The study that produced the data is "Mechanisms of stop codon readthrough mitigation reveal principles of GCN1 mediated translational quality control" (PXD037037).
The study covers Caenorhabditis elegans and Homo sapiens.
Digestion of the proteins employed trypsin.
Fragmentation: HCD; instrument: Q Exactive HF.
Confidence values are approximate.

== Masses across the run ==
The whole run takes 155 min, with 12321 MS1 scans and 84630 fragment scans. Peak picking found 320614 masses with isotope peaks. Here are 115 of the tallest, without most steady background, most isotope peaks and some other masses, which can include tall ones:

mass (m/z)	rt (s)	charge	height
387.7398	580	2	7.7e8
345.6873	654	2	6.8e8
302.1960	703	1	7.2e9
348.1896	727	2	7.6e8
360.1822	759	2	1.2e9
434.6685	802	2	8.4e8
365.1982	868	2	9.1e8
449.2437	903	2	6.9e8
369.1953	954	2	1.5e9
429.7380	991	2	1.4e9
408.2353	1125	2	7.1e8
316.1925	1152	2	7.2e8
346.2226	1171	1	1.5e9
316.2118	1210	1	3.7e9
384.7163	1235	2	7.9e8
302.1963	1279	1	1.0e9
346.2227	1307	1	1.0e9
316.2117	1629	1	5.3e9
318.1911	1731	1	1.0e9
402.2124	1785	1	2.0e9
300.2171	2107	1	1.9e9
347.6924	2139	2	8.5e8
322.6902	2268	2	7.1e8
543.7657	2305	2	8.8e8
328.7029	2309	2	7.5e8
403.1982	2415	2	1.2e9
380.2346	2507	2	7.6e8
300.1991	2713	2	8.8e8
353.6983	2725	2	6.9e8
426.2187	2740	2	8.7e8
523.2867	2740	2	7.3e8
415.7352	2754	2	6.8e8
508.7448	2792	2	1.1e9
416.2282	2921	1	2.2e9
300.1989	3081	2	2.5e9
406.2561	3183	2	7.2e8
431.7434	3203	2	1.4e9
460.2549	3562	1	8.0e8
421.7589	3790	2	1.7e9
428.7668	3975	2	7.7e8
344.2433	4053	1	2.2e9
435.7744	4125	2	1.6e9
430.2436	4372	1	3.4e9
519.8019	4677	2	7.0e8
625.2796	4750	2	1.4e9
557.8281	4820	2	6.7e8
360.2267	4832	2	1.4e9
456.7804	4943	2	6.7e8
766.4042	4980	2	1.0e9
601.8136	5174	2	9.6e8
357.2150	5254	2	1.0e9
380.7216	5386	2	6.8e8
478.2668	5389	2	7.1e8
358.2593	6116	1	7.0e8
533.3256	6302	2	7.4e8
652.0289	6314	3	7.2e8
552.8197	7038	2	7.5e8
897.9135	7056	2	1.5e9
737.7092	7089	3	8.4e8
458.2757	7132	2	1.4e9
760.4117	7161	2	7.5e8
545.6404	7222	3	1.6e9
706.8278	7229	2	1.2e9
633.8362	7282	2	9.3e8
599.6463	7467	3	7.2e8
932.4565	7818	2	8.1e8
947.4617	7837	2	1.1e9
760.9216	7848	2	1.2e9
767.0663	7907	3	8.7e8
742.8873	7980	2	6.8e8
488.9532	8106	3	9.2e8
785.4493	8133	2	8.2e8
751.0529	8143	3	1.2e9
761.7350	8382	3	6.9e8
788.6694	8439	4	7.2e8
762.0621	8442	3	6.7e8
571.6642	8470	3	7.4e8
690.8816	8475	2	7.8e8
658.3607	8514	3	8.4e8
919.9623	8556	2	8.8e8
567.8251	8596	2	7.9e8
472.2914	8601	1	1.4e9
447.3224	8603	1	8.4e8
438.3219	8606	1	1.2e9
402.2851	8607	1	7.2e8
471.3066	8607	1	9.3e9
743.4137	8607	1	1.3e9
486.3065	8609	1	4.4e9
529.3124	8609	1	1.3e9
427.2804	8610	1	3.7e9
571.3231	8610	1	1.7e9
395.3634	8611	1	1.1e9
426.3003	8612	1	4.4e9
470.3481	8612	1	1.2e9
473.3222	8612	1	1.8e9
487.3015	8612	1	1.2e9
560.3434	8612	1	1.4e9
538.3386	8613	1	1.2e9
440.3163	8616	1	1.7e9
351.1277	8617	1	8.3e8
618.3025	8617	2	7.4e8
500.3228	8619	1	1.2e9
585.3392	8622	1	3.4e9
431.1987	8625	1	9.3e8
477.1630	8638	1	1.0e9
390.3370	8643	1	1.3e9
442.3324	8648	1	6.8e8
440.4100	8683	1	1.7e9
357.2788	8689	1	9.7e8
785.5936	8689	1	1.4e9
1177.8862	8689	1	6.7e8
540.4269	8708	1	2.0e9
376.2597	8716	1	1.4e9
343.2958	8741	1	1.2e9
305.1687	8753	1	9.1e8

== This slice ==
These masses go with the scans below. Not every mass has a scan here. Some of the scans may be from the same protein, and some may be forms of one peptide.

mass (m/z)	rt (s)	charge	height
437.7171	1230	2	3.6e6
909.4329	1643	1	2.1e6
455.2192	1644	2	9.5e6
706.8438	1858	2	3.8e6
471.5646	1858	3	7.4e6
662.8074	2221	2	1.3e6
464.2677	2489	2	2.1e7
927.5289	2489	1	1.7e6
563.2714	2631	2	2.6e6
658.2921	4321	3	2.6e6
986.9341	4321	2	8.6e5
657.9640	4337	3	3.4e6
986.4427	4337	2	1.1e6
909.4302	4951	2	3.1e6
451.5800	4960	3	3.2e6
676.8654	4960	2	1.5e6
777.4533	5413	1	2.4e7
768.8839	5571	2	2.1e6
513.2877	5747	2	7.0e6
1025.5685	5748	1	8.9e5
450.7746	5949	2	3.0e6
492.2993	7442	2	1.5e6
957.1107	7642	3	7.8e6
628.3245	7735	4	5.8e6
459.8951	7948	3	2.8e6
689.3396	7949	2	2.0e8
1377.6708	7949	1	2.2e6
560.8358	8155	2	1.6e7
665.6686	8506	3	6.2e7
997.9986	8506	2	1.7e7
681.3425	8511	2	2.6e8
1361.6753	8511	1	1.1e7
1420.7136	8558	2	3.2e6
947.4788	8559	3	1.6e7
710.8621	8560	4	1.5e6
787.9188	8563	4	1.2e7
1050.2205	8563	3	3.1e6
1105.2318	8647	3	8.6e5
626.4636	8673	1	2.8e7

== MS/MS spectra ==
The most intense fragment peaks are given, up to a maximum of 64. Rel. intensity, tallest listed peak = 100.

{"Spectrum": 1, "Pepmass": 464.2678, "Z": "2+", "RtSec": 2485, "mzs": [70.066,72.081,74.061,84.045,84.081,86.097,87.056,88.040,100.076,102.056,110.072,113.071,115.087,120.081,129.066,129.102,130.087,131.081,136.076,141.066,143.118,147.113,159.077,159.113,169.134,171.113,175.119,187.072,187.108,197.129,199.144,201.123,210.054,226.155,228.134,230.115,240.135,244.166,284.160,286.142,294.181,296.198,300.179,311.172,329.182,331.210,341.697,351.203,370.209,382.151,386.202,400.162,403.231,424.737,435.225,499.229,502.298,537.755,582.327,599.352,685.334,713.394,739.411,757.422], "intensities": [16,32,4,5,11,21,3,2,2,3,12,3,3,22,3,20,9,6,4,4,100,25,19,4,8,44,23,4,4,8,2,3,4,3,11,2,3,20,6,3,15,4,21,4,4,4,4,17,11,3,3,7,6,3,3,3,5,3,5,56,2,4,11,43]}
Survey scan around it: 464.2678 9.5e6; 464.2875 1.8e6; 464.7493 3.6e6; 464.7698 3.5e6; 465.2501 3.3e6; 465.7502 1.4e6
What each peak is:
y1	175.119
y3	403.231
y4	502.298
y5	599.352
y5(2+)	300.179
y7	757.422
b2	171.113
b3	228.134
b4	329.182
y3-NH3	386.202
y5-NH3	582.327
y6-H2O(2+)	341.697
y7-H2O	739.411
y7-H2O(2+)	370.209
b4-H2O	311.172
a2	143.118
int GT-CO	131.081
int GT-H2O	141.066
int GT	159.077
int PV-CO	169.134
int PV	197.129
int VV	199.144
int PVV	296.198
imm(P)	70.066
imm(V)	72.081
imm(T)	74.061
imm(E-H2O)	84.045
imm(E)	102.056
Assignment: AVGTPVVER
Estimated probability: 99%

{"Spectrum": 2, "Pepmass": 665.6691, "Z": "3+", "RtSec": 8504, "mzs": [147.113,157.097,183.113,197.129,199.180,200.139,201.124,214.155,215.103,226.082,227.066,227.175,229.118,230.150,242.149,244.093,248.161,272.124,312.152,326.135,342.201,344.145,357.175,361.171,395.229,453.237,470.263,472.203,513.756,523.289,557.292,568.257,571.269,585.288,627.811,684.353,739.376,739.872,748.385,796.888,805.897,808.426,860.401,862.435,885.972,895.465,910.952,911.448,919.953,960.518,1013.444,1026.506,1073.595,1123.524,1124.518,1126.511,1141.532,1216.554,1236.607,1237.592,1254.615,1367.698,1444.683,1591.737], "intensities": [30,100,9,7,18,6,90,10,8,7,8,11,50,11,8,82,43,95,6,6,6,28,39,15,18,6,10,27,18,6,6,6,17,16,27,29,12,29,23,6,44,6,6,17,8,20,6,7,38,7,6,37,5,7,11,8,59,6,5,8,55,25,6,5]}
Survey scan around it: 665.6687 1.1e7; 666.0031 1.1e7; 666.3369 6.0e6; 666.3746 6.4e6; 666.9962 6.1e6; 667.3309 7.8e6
What each peak is:
y1	147.113
y2	248.161
y3	395.229
y4	523.289
y6	808.426
y7	895.465
y8	1026.506
y8(2+)	513.756
y9	1141.532
y9(2+)	571.269
y10	1254.615
y10(2+)	627.811
y11	1367.698
y11(2+)	684.353
y12(2+)	748.385
y13(2+)	805.897
y14(2+)	862.435
y15(2+)	919.953
b2	157.097
b3	272.124
y2-H2O	230.150
y9-H2O	1123.524
y10-H2O	1236.607
y10-NH3	1237.592
y12-H2O(2+)	739.376
y12-NH3(2+)	739.872
y13-H2O(2+)	796.888
y15-H2O(2+)	910.952
int LL-CO	199.180
int DL-CO	201.124
int QL-CO	214.155
int VD	215.103
int LL	227.175
int DL	229.118
int QL	242.149
int DQ	244.093
int LLD	342.201
int DLD	344.145
int LDQ	357.175
int LDQL	470.263
int DLDQ	472.203
y15-H2O(2+) isotope	911.448
Assignment: GVDLDQLLDMSREQFTK
Estimated probability: 99%

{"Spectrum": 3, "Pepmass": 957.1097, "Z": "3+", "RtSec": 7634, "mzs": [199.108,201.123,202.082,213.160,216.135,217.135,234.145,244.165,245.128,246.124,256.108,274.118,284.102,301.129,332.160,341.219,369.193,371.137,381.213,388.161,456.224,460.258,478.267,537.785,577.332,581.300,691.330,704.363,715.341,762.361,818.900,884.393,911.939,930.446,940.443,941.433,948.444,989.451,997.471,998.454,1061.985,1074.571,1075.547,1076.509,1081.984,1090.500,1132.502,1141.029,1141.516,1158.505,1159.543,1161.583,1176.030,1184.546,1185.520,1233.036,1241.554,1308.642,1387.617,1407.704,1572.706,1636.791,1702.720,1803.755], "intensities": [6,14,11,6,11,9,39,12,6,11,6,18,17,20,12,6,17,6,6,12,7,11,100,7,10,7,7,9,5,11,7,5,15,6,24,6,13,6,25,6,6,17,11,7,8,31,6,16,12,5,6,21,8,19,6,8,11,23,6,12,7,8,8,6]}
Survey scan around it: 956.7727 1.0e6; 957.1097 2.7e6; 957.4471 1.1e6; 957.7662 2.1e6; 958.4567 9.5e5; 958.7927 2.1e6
What each peak is:
y2	234.145
y3	381.213
y4	478.267
y5	577.332
y9	1074.571
y9(2+)	537.785
y10	1161.583
y10(2+)	581.300
y11	1308.642
y12	1407.704
y12(2+)	704.363
y14	1636.791
y14(2+)	818.900
y16(2+)	911.939
y17(2+)	940.443
y18(2+)	997.471
y19(2+)	1061.985
y20(2+)	1090.500
y21(2+)	1141.029
y22(2+)	1184.546
y23(2+)	1241.554
b2	201.123
b9	989.451
b20(2+)	1081.984
y2-H2O	216.135
y4-H2O	460.258
y21-NH3(2+)	1132.502
y22-NH3(2+)	1176.030
y23-NH3(2+)	1233.036
b3-H2O	369.193
int NS	202.082
int PF-CO	217.135
int PF	245.128
int SW-CO	246.124
int SW-H2O	256.108
int SW	274.118
int WN	301.129
int FSP	332.160
int SWN	388.161
int SPRD	456.224
Assignment: LSWNSTGENGGENDVFSPRDEVPFSK via the M+1 peak
Estimated probability: 99%

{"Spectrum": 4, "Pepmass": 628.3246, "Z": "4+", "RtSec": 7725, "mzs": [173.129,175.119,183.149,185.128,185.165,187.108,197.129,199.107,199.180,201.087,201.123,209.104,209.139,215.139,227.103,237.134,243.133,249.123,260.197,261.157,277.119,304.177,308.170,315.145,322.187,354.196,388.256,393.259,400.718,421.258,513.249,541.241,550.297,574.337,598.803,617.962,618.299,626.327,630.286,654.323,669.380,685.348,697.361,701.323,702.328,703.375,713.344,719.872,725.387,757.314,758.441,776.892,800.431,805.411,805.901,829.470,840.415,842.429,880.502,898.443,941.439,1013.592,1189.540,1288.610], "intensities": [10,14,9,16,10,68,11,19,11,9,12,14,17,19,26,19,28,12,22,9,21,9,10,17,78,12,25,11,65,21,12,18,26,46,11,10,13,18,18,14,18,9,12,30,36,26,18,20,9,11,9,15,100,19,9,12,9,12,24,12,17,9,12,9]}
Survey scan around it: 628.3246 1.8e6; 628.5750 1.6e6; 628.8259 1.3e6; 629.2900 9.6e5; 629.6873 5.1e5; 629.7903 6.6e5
What each peak is:
y2	260.197
y4	388.256
y5	574.337
y6	703.375
y7	800.431
y7(2+)	400.718
y17(3+)	654.323
b2	185.128
b3	322.187
b4	421.258
b5	550.297
b6	697.361
b8	941.439
b10(2+)	598.803
b12(2+)	719.872
b13(2+)	776.892
b14(2+)	805.411
y16-H2O(2+)	898.443
b3-H2O	304.177
a4	393.259
int TP	199.107
int AH	209.104
int HV-CO	209.139
int IE-CO	215.139
int PE	227.103
int HV	237.134
int IE	243.133
int EF-CO	249.123
int EF	277.119
int AHV	308.170
int WGA	315.145
int HVEF	513.249
int PEWGA	541.241
Assignment: LAHVEFEDVRIENGTPEWGALK
Estimated probability: 99%

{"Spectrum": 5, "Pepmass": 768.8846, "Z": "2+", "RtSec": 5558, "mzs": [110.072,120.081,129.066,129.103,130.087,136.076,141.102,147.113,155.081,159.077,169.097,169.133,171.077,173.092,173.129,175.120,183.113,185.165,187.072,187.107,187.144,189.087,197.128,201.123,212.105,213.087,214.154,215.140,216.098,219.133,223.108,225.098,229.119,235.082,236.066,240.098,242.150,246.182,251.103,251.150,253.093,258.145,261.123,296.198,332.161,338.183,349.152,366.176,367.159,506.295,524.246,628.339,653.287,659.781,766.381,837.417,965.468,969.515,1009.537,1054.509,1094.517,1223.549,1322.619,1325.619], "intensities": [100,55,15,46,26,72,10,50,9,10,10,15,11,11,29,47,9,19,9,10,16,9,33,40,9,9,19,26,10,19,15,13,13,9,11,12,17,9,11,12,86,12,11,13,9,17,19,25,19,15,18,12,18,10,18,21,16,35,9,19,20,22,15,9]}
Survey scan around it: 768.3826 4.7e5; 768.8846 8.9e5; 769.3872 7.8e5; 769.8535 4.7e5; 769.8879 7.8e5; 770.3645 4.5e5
What each peak is:
y1	175.120
y2	338.183
y4	524.246
y5	653.287
y6	766.381
y7	837.417
y8	965.468
y9	1094.517
y10	1223.549
y11	1322.619
b2	215.140
b2-H2O	197.128
b3-H2O	296.198
a2	187.144
imm(Y)	136.076
Assignment: LTVEEQALEGEYR
Estimated probability: 99%

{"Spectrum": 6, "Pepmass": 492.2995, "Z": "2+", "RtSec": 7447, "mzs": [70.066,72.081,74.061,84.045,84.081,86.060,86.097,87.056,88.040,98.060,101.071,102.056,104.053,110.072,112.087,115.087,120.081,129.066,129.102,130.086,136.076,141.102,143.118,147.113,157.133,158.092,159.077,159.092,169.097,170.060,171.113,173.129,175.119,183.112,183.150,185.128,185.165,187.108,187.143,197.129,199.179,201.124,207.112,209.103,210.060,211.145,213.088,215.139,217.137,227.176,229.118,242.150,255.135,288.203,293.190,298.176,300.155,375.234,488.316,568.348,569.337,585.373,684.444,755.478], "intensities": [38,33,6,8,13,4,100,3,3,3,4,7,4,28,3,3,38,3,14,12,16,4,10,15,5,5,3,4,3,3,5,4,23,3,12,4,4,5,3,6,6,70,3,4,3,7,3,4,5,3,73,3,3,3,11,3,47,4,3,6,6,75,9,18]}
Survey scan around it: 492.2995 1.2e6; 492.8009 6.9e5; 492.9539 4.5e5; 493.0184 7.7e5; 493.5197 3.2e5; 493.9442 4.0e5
What each peak is:
y1	175.119
y2	288.203
y3	375.234
y4	488.316
y5	585.373
y5(2+)	293.190
y6	684.444
y7	755.478
b2	229.118
b3	300.155
y1-NH3	158.092
y5-NH3	568.348
a1	88.040
a2	201.124
int AV-CO	143.118
int LA-CO	157.133
int AV	171.113
int PL-CO	183.150
int LA	185.128
int VP	197.129
int PL	211.145
int PLS	298.176
imm(P)	70.066
imm(V)	72.081
imm(L/I)	86.097
imm(R-NH3)	112.087
Assignment: DLAVPLSLR
Estimated probability: 99%

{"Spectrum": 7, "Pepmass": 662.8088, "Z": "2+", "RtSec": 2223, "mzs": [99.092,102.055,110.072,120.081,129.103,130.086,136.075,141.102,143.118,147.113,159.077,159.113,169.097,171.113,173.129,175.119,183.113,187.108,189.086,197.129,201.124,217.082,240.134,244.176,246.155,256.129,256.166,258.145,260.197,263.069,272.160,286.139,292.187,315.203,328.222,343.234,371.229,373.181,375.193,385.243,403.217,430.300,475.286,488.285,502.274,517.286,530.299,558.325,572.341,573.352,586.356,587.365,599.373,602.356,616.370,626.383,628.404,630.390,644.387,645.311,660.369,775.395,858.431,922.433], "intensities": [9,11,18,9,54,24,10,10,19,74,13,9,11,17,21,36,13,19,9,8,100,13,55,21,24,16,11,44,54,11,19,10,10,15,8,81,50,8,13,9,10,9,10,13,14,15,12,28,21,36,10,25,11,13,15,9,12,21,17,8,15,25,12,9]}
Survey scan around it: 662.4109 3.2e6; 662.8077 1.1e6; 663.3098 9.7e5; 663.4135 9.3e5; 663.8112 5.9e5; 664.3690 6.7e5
What each peak is:
y1	175.119
y2	246.155
y3	375.193
y4	488.285
y6	660.369
y7	775.395
y8	922.433
b2	187.108
y8-CH4SO	858.431
b2-H2O	169.097
b3-H2O	256.129
a2	159.113
imm(E)	102.055
Assignment: VSSEM[+15.9949]DTAIEAR
Estimated probability: 90%

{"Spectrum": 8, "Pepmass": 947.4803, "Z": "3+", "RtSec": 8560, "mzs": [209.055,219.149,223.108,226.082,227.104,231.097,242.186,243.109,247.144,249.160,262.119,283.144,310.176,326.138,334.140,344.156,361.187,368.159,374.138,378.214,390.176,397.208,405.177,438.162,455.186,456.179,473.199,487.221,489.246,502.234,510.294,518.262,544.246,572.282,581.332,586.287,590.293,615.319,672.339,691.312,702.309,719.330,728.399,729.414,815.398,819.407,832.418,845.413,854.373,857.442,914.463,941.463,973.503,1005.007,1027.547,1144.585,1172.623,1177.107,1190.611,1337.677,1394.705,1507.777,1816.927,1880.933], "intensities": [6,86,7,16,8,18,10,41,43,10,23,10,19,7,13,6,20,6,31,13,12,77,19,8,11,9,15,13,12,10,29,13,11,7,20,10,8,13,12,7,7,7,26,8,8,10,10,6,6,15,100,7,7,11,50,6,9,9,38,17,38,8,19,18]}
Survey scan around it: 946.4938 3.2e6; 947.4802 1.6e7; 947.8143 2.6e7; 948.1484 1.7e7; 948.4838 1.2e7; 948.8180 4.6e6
What each peak is:
y2	310.176
y3	397.208
y4	510.294
y5	581.332
y6	728.399
y7	857.442
y8	914.463
y9	1027.547
y10	1190.611
y11	1337.677
y12	1394.705
y13	1507.777
y16	1880.933
y17(2+)	1005.007
b2	247.144
b3	361.187
b4	489.246
b5	590.293
b6	719.330
b7	832.418
y14-NH3(2+)	819.407
y16-CH4SO	1816.927
b3-NH3	344.156
b5-H2O	572.282
b6-NH3	702.309
b7-NH3	815.398
a2	219.149
int PE	227.104
int TE	231.097
int IK	242.186
int NQ	243.109
int FN	262.119
int GEF	334.140
int GFY	368.159
int PEM[+15.9949]	374.138
int FNQ	390.176
int GEFA	405.177
int NQTE	473.199
int PEM[+15.9949]I	487.221
int KPEM[+15.9949]	502.234
int PEM[+15.9949]IG	544.246
int PEM[+15.9949]IGF	691.312
Assignment: VFNQTEIKPEM[+15.9949]IGFYLGEFAISYK
Estimated probability: 85%
Could also be: VFNQTEIKP[+15.9949]EMIGFYLGEFAISYK - 10%
The doubt is over which residue is modified.

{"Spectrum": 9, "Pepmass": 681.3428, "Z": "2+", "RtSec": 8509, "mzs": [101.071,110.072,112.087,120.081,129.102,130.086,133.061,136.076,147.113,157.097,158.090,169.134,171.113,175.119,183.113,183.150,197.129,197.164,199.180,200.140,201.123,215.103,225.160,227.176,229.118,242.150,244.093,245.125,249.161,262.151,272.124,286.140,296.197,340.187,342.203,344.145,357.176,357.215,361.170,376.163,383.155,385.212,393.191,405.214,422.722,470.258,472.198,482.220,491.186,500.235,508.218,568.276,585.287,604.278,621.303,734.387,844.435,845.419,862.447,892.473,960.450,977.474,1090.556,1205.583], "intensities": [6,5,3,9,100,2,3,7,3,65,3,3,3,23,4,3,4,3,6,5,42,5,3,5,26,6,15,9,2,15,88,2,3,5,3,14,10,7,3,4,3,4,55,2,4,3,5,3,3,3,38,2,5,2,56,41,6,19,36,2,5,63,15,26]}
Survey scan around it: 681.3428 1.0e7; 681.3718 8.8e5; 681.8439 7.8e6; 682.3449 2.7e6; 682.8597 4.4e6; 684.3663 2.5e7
Against scan 2, this peptide measures about 633.31 Da lighter. Recurring here: that scan's b2 and b3. Shifted by that mass: that scan's y7 to 262.151 (y2 here), y8 to 393.191 (y3 here), y9 to 508.218 (y4 here), y10 to 621.303 (y5 here), y11 to 734.387 (y6 here).
What each peak is:
y1	175.119
y2	262.151
y3	393.191
y4	508.218
y5	621.303
y6	734.387
y7	862.447
y8	977.474
y9	1090.556
y10	1205.583
b2	157.097
b3	272.124
b4	385.212
b5	500.235
y1-NH3	158.090
y2-NH3	245.125
y3-NH3	376.163
y5-NH3	604.278
y7-H2O	844.435
y7-NH3	845.419
y7-H2O(2+)	422.722
y8-NH3	960.450
b5-H2O	482.220
a2	129.102
a4	357.215
int LL-CO	199.180
int DL-CO	201.123
int VD	215.103
int LL	227.176
int DL	229.118
int QL	242.150
int DQ	244.093
int LLD	342.203
int DLD	344.145
int LDQ	357.176
int LDQL	470.258
imm(Q)	101.071
imm(R-NH3)	112.087
Assignment: GVDLDQLLDMSR
Estimated probability: 99%

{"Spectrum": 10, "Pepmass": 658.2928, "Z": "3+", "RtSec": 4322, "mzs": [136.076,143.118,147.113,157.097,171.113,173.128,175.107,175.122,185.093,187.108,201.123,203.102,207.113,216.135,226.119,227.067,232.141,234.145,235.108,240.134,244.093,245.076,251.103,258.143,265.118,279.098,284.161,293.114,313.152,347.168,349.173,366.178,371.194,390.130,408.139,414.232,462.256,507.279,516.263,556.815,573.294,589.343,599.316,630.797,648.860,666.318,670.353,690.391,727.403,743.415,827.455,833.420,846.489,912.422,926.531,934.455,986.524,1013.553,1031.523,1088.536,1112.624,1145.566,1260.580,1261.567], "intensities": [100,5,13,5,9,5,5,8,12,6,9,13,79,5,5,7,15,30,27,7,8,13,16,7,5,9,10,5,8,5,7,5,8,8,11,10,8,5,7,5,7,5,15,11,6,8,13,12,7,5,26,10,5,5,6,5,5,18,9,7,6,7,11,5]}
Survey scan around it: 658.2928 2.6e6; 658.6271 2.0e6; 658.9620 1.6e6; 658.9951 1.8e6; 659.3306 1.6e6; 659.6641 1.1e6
What each peak is:
y1	147.113
y2	234.145
y3	349.173
y4	462.256
y5	599.316
y6	670.353
y7	833.420
y8	934.455
y9	1031.523
y9(2+)	516.263
y10	1088.536
y11	1145.566
y11(2+)	573.294
y12	1260.580
y12(2+)	630.797
y13(2+)	666.318
b2	235.108
y2-H2O	216.135
a2	207.113
int ED-H2O	227.067
int AN[+0.9840]G	244.093
int ED	245.076
int DY-CO	251.103
int TY	265.118
int DY	279.098
int YE	293.114
int GGPT	313.152
int HLD	366.178
int YED-H2O	390.130
int YED	408.139
imm(Y)	136.076
Assignment: AYEDYAN[+0.9840]GGPTYAHLDSK
Estimated probability: 99%

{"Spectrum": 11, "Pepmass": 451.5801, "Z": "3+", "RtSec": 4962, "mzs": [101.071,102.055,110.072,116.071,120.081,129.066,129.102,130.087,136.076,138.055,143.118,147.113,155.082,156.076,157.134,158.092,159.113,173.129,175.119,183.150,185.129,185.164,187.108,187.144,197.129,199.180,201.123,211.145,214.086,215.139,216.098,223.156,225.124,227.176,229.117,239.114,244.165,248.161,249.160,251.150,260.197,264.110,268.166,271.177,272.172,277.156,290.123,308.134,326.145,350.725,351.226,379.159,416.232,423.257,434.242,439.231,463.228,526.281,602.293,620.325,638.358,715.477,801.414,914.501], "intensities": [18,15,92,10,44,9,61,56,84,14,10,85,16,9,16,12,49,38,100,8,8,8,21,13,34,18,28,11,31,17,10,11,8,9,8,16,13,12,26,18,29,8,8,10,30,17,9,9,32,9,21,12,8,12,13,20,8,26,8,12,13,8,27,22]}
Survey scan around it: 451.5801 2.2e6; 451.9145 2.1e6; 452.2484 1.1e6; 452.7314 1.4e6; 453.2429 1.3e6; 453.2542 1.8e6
What each peak is:
y1	147.113
y2	260.197
y3	423.257
y5	638.358
y6	801.414
y7	914.501
y8(2+)	526.281
y10(2+)	620.325
b2	201.123
b4	439.231
y1-H2O	129.102
y1-NH3	130.087
a2	173.129
int STH-H2O	308.134
int STH	326.145
int YSQ	379.159
imm(Q)	101.071
imm(H)	110.072
imm(Y)	136.076
Assignment: LSTHLYSQYLK
Estimated probability: 99%

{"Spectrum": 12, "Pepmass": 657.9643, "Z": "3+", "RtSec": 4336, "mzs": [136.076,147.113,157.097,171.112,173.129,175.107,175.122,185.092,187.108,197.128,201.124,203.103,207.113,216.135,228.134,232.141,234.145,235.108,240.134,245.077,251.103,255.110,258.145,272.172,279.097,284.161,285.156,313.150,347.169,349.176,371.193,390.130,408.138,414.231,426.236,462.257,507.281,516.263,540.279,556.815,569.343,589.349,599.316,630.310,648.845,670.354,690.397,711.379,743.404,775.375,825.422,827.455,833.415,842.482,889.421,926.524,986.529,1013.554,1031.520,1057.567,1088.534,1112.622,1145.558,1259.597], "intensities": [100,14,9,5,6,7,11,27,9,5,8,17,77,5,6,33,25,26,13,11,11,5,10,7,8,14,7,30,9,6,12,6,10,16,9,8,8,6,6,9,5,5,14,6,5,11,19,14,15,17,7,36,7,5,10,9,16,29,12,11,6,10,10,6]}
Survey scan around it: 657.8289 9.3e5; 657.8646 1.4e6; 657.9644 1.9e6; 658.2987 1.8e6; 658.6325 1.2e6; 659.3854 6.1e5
Against scan 10, the neutral mass is about 0.99 Da lighter. Recurring here: scan 10's y4, y5, y6, y7, y9, y9(2+), y10 and y11. Shifted by that mass, divided by the ion's charge: scan 10's y12 to 1259.597, y12(2+) to 630.310.
What each peak is:
y1	147.113
y2	234.145
y3	349.176
y4	462.257
y5	599.316
y6	670.354
y7	833.415
y9	1031.520
y9(2+)	516.263
y10	1088.534
y11	1145.558
y12	1259.597
y12(2+)	630.310
b2	235.108
y2-H2O	216.135
a2	207.113
int GGPT	313.150
int YED-H2O	390.130
int YED	408.138
imm(Y)	136.076
Assignment: AYEDYANGGPTYAHLDSK
Estimated probability: 99%

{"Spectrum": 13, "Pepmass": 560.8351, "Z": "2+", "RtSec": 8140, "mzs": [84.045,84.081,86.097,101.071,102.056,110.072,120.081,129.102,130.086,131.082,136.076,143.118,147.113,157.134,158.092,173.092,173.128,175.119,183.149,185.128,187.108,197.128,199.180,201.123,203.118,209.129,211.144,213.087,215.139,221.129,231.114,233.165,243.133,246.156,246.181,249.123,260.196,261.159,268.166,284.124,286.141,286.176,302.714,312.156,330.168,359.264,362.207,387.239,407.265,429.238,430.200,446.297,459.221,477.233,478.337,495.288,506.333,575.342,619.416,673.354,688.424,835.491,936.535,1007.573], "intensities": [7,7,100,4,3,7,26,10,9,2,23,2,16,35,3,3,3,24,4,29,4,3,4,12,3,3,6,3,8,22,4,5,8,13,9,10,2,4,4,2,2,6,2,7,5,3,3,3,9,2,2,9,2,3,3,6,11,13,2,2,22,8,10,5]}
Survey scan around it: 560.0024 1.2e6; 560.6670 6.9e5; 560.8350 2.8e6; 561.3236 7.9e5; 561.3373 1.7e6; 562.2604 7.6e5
What each peak is:
y1	147.113
y2	246.181
y3	359.264
y4	446.297
y5	575.342
y6	688.424
y7	835.491
y8	936.535
y9	1007.573
b2	185.128
b3	286.176
y1-H2O	129.102
y1-NH3	130.086
y9-H2O(2+)	495.288
b3-H2O	268.166
a2	157.134
int AT	173.092
int SI-CO	173.128
int SI	201.123
int IE-CO	215.139
int TF-CO	221.129
int TF-H2O	231.114
int FI-CO	233.165
int IE	243.133
int TF	249.123
int FI	261.159
int IES-H2O	312.156
int IES	330.168
int TFI	362.207
int FIES	477.233
imm(E-H2O)	84.045
imm(K-NH3)	84.081
imm(L/I)	86.097
imm(E)	102.056
imm(F)	120.081
Assignment: LATFIESIVK
Estimated probability: 99%

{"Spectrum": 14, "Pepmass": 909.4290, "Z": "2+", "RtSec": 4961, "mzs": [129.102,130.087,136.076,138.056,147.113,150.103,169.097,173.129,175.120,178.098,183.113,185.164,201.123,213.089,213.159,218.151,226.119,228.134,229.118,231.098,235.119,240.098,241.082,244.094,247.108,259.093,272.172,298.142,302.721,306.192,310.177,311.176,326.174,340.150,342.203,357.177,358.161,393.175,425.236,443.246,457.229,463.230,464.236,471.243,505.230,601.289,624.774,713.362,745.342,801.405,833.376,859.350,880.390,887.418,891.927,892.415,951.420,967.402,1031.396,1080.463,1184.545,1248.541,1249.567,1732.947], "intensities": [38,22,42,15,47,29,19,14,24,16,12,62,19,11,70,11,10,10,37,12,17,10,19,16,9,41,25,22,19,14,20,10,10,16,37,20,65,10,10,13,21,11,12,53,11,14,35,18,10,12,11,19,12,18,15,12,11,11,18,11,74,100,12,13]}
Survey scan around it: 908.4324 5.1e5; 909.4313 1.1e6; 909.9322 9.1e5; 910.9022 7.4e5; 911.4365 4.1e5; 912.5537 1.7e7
What each peak is:
y1	147.113
y2	218.151
y5	505.230
y9	951.420
y10	1080.463
y12	1248.541
y12(2+)	624.774
b2	213.159
b3	342.203
b4	471.243
y1-H2O	129.102
y1-NH3	130.087
y2-NH3	201.123
y12-CH4SO	1184.545
a2	185.164
int GDA	244.094
int PAE	298.142
int EVP	326.174
int VEE-H2O	340.150
int VEE	358.161
int VEEV	457.229
Assignment: IVEEVPAEAM[+15.9949]EVDGDAK
Estimated probability: 99%

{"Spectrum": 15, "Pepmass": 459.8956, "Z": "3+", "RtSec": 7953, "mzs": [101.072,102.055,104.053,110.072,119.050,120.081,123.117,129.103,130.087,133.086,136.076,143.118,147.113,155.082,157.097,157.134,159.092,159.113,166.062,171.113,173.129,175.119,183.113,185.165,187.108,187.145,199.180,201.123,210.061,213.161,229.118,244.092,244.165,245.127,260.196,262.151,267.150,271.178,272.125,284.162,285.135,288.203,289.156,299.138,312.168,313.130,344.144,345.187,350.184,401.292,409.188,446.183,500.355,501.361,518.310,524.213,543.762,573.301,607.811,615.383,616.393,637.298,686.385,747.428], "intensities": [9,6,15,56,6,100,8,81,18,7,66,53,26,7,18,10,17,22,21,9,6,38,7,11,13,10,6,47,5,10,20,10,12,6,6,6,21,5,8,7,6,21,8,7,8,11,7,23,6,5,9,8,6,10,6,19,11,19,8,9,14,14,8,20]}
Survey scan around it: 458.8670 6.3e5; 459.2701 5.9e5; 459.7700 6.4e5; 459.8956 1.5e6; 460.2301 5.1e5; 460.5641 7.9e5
Relative to scan 9, this peptide measures about 15.99 Da heavier. Recurring here: scan 9's b2, b3, y1 and y2. Shifted by that mass: scan 9's y3 to 409.188, y4 to 524.213, y5 to 637.298.
What each peak is:
y1	175.119
y2	262.151
y3	409.188
y4	524.213
y5	637.298
b2	157.097
b3	272.125
y2-NH3	245.127
y3-CH4SO	345.187
y5-CH4SO	573.301
y6-CH4SO	686.385
a2	129.103
imm(Q)	101.072
imm(M)	104.053
Assignment: GVDLDQLLDM[+15.9949]SR
Estimated probability: 99%

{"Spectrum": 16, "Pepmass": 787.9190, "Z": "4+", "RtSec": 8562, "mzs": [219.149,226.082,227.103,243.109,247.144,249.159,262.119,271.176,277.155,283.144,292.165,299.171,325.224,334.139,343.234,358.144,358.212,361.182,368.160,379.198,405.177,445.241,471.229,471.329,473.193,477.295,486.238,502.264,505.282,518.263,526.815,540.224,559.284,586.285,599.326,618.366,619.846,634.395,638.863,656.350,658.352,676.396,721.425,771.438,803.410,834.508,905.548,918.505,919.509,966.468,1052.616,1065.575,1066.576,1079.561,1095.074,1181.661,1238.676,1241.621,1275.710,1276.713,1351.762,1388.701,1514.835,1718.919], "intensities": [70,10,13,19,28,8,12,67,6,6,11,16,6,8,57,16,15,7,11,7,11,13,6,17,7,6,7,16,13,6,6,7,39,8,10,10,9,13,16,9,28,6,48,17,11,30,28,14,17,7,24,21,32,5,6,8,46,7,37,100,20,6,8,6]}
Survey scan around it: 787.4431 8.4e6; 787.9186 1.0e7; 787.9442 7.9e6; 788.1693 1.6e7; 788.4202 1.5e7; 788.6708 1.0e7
What each peak is:
y3	343.234
y4	471.329
y5	634.395
y6	721.425
y7	834.508
y8	905.548
y9	1052.616
y9(2+)	526.815
y10	1181.661
y11	1238.676
y11(2+)	619.846
y12	1351.762
y13	1514.835
y15	1718.919
y19(2+)	1095.074
b2	247.144
y3-H2O	325.224
a2	219.149
int GEF	334.139
int PEM	358.144
int GFY	368.160
int SYK	379.198
int GEFA	405.177
int PEMI	471.229
int KPEM	486.238
Assignment: VFNQTEIKPEMIGFYLGEFAISYKPVK
Estimated probability: 99%

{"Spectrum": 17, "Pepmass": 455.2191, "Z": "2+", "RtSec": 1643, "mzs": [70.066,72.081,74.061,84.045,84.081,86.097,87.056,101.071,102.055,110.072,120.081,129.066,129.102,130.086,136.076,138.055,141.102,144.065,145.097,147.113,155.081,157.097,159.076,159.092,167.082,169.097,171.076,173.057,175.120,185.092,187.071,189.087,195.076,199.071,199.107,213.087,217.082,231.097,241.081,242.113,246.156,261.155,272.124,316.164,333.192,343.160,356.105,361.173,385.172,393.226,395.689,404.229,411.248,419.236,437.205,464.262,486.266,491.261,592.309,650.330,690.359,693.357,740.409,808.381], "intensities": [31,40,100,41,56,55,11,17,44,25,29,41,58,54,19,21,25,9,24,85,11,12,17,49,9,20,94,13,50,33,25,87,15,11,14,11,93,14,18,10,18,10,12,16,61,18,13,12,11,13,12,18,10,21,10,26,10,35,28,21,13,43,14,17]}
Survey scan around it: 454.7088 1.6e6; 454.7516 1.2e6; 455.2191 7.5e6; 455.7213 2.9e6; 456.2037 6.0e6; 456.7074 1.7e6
What each peak is:
y1	147.113
y2	333.192
y3	404.229
y4	491.261
y5	592.309
y6	693.357
y7	808.381
b2	217.082
y1-H2O	129.102
y1-NH3	130.086
y2-NH3	316.164
y7-H2O(2+)	395.689
b2-H2O	199.071
a1	74.061
a2	189.087
int TTSA	361.173
imm(K-NH3)	84.081
imm(W)	159.092
Assignment: TDTTSAWK
Estimated probability: 99%

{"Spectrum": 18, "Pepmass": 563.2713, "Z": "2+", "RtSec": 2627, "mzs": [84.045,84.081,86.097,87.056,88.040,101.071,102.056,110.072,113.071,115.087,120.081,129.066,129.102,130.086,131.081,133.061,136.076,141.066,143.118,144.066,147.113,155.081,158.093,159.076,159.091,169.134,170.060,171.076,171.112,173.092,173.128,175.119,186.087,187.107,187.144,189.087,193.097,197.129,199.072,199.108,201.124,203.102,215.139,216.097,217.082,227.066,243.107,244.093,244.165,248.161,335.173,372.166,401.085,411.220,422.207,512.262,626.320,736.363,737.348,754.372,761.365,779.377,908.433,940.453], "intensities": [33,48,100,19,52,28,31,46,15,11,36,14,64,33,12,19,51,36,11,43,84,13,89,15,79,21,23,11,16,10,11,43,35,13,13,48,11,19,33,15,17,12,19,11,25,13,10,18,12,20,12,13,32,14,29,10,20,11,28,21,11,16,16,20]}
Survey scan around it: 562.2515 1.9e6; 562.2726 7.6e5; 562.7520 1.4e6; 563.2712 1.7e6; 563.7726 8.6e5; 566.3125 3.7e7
What each peak is:
y1	147.113
y2	248.161
y3	411.220
y5	626.320
y6	754.372
y7	940.453
b2	186.087
b3	372.166
y1-H2O	129.102
y1-NH3	130.086
y6-H2O	736.363
y6-NH3	737.348
a1	87.056
a2	158.093
imm(Q-NH3)	84.045
imm(K-NH3)	84.081
imm(Q)	101.071
imm(Y)	136.076
imm(W)	159.091
Assignment: NAWQNTYTK
Estimated probability: 99%

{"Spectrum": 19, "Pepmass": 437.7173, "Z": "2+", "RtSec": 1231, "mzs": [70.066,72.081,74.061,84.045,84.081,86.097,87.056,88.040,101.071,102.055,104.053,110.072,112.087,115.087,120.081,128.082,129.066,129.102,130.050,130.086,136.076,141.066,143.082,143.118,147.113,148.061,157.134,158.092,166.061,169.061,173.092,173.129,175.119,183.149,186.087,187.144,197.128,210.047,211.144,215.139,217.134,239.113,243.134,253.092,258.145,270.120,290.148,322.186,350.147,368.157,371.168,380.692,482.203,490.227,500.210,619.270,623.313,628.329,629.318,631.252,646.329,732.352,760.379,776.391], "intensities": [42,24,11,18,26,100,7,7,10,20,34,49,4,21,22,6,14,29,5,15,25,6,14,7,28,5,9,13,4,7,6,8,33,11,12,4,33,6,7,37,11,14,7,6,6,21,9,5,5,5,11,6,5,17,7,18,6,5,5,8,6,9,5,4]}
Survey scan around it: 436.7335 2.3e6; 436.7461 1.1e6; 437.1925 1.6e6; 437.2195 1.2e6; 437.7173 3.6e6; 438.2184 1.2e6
What each peak is:
y1	175.119
y2	290.148
y4	490.227
y5	619.270
y6	732.352
b2	143.082
y1-NH3	158.092
a2	115.087
imm(E-H2O)	84.045
imm(L/I)	86.097
imm(D)	88.040
imm(E)	102.055
imm(R-NH3)	112.087
Assignment: AALEAEDR
Estimated probability: 90%
Could also be: AAIEAEDR - 5%
I/L variants: identical fragment masses.

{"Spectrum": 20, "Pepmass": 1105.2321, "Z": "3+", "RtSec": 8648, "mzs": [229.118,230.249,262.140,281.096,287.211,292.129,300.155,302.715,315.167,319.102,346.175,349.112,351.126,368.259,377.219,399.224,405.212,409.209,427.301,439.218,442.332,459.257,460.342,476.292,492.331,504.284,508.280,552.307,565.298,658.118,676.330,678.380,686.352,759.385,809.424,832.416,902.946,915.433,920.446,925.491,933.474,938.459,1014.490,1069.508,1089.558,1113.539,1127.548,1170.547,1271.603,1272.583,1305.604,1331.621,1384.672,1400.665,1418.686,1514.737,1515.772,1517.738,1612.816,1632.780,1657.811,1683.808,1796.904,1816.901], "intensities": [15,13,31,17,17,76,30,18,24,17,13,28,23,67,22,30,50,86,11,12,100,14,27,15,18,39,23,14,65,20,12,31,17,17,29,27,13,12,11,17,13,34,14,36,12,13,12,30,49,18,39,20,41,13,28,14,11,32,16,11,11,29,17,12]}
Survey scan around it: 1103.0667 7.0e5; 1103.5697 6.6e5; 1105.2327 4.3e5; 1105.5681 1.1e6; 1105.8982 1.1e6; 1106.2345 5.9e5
What each peak is:
y2	262.140
y3	409.209
y4	508.280
y5	565.298
y6	678.380
y7	809.424
y8	938.459
y9	1069.508
y10	1170.547
y11	1271.603
y12	1384.672
y14	1612.816
y15	1683.808
y16	1796.904
b3	292.129
b4	405.212
b5	504.284
b7	676.330
b9	832.416
b10	933.474
b13	1305.604
b14	1418.686
b15	1517.738
b18	1816.901
y8-H2O	920.446
y20-NH3(2+)	1089.558
b14-H2O	1400.665
a4	377.219
int DL	229.118
int ADL	300.155
int ADLV	399.224
Assignment: SGFLVGDGVTWADLVIADILTTMEMLGVFDK
Estimated probability: 99%

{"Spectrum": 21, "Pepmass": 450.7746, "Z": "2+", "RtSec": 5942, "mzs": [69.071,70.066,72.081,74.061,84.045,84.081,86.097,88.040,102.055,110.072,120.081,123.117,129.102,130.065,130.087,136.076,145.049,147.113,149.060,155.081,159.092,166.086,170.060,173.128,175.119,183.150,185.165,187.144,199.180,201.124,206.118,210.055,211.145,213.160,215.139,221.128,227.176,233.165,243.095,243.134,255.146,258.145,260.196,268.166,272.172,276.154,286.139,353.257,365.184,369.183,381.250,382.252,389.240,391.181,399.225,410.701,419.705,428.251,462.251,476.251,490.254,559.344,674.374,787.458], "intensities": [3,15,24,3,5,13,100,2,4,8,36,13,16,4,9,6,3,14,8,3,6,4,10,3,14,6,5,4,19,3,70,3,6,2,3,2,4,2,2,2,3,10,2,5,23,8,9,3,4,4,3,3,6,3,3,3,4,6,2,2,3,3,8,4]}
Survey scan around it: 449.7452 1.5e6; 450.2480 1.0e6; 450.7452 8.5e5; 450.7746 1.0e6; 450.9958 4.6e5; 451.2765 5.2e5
What each peak is:
y1	147.113
y2	276.154
y3	389.240
y5	559.344
y6	674.374
y7	787.458
b2	227.176
b4	399.225
y1-H2O	129.102
y1-NH3	130.087
y2-H2O	258.145
a2	199.180
int LN[+0.9840]G	286.139
imm(E-H2O)	84.045
imm(K-NH3)	84.081
imm(L/I)	86.097
imm(E)	102.055
Assignment: ILN[+0.9840]GILEK
Estimated probability: 95%

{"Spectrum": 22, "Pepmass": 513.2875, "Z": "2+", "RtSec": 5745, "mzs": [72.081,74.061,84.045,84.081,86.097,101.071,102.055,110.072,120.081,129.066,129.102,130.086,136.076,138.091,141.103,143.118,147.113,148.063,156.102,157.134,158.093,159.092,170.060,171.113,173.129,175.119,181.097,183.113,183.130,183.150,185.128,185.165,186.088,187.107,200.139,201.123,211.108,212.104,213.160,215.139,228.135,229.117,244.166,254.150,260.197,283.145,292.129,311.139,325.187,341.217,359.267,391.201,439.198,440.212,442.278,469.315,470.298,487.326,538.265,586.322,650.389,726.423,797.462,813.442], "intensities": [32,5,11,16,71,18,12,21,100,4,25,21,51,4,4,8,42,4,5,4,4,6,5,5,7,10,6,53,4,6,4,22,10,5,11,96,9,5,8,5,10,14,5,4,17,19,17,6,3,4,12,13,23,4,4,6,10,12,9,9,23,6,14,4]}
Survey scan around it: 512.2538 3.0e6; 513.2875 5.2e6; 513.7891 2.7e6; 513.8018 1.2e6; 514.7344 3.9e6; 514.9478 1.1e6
What each peak is:
y1	147.113
y2	260.197
y3	359.267
y4	487.326
y4(2+)	244.166
y5	650.389
y6	797.462
b2	229.117
y1-H2O	129.102
y1-NH3	130.086
y4-H2O	469.315
y4-NH3	470.298
b2-H2O	211.108
a1	102.055
a2	201.123
int VI-CO	185.165
int QV-CO	200.139
int VI	213.160
int QV	228.135
int FY-CO	283.145
int YQ	292.129
int FY	311.139
int QVI	341.217
int YQV	391.201
int FYQ	439.198
int VFYQ	538.265
imm(V)	72.081
imm(E-H2O)	84.045
imm(K-NH3)	84.081
imm(L/I)	86.097
imm(Q)	101.071
imm(F)	120.081
imm(Y)	136.076
Assignment: EVFYQVIK
Estimated probability: 99%

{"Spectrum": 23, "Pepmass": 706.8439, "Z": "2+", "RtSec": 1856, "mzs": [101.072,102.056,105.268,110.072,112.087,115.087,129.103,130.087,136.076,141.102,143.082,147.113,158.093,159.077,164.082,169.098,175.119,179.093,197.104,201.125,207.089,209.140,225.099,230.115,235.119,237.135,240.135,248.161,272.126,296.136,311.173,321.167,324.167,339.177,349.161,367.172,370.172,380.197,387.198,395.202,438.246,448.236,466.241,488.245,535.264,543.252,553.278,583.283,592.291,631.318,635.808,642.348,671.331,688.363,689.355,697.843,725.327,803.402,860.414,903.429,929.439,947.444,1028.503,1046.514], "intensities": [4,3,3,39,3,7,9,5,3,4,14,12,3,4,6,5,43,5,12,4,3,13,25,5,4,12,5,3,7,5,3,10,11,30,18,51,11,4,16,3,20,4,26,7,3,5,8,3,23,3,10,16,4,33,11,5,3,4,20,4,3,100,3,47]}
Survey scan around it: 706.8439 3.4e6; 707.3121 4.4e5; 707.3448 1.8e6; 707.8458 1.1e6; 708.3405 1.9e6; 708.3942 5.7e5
What each peak is:
y1	175.119
y3	387.198
y4	488.245
y6	688.363
y7	803.402
y8	860.414
y9	947.444
y10	1046.514
y11(2+)	592.291
y12(2+)	635.808
y13(2+)	671.331
b2	143.082
b3	230.115
b4	367.172
b5	466.241
b6	553.278
b8	725.327
y1-NH3	158.093
y3-NH3	370.172
y9-H2O	929.439
y10-H2O	1028.503
y11-H2O(2+)	583.283
b4-H2O	349.161
b5-H2O	448.236
b6-H2O	535.264
a2	115.087
a4	339.177
a5	438.246
p-H2O(2+)	697.843
int AS	159.077
int SH-CO	197.104
int SL	201.125
int SH-H2O	207.089
int HV-CO	209.140
int SH	225.099
int HV	237.135
int ASH	296.136
int SHV	324.167
int ASHV	395.202
imm(H)	110.072
imm(R-NH3)	112.087
Assignment: AASHVSGDSLTPDR
Estimated probability: 99%

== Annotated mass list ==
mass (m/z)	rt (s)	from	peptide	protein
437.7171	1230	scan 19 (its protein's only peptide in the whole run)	AALEAEDR	gyf-1 (or a close relative) (rests on one peptide)
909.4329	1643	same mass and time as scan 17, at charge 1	TDTTSAWK	nspg-10
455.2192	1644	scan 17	TDTTSAWK	nspg-10
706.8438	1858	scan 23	AASHVSGDSLTPDR	dhs-12
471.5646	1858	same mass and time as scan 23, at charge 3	AASHVSGDSLTPDR	dhs-12
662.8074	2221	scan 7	VSSEM[+15.9949]DTAIEAR	SLC (SoLute Carrier) homolog (Q19422)
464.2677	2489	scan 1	AVGTPVVER	hsp-110
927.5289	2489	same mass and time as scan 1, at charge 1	AVGTPVVER	hsp-110
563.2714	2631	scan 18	NAWQNTYTK	nspg-10
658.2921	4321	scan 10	AYEDYAN[+0.9840]GGPTYAHLDSK	hsp-110
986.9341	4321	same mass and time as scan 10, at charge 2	AYEDYAN[+0.9840]GGPTYAHLDSK	hsp-110
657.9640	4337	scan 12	AYEDYANGGPTYAHLDSK	hsp-110
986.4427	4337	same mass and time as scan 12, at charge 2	AYEDYANGGPTYAHLDSK	hsp-110
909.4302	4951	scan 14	IVEEVPAEAM[+15.9949]EVDGDAK	hsp-110
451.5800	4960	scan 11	LSTHLYSQYLK	pmp-2
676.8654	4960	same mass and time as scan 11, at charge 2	LSTHLYSQYLK	pmp-2
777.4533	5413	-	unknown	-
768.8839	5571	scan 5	LTVEEQALEGEYR	pmp-2
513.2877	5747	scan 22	EVFYQVIK	acl-9
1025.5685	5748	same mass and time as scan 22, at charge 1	EVFYQVIK	acl-9
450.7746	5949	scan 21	ILN[+0.9840]GILEK	gst-24
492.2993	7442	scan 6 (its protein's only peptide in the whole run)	DLAVPLSLR	tebp-2 (rests on one peptide)
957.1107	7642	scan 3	LSWNSTGENGGENDVFSPRDEVPFSK via the M+1 peak	hsp-110
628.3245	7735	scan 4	LAHVEFEDVRIENGTPEWGALK	gst-24
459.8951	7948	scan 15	GVDLDQLLDM[+15.9949]SR	rps-15
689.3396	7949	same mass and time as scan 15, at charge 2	GVDLDQLLDM[+15.9949]SR	rps-15
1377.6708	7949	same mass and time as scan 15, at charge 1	GVDLDQLLDM[+15.9949]SR	rps-15
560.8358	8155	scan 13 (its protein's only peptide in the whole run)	LATFIESIVK	pcbd-1 (rests on one peptide)
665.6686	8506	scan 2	GVDLDQLLDMSREQFTK	rps-15
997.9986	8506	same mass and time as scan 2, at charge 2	GVDLDQLLDMSREQFTK	rps-15
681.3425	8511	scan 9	GVDLDQLLDMSR	rps-15
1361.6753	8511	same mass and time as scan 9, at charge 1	GVDLDQLLDMSR	rps-15
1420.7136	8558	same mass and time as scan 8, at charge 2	VFNQTEIKPEM[+15.9949]IGFYLGEFAISYK (site uncertain)	rps-15
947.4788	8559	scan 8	VFNQTEIKPEM[+15.9949]IGFYLGEFAISYK (site uncertain)	rps-15
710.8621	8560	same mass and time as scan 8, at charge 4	VFNQTEIKPEM[+15.9949]IGFYLGEFAISYK (site uncertain)	rps-15
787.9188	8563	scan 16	VFNQTEIKPEMIGFYLGEFAISYKPVK	rps-15
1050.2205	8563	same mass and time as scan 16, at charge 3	VFNQTEIKPEMIGFYLGEFAISYKPVK	rps-15
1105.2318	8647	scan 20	SGFLVGDGVTWADLVIADILTTMEMLGVFDK	gst-24
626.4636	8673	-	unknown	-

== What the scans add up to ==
- Scans 1, 3, 10, 12 and 14: 4 peptides of Heat shock protein 110 (hsp-110, Q05036). These scans cover residues 407-432, 504-520, 639-647 and 671-688 of its 776 residues.
- Scans 2, 8, 9, 15 and 16: 4 peptides of Small ribosomal subunit protein uS19 (rps-15, Q9XVP0). These scans cover residues 25-41 and 107-133 of its 151 residues.
- Scans 4, 20 and 21: 3 peptides of glutathione transferase (gst-24, Q93694). These scans cover residues 24-45, 137-144 and 147-177 of its 209 residues.
- Scans 5 and 11: 2 peptides of Peroxisomal Membrane Protein related (pmp-2, Q18598). These scans cover residues 161-171 and 257-269 of its 661 residues.
- Scans 17 and 18: 2 peptides of Secreted protein (nspg-10, Q19591). These scans cover residues 41-48 and 177-185 of its 266 residues.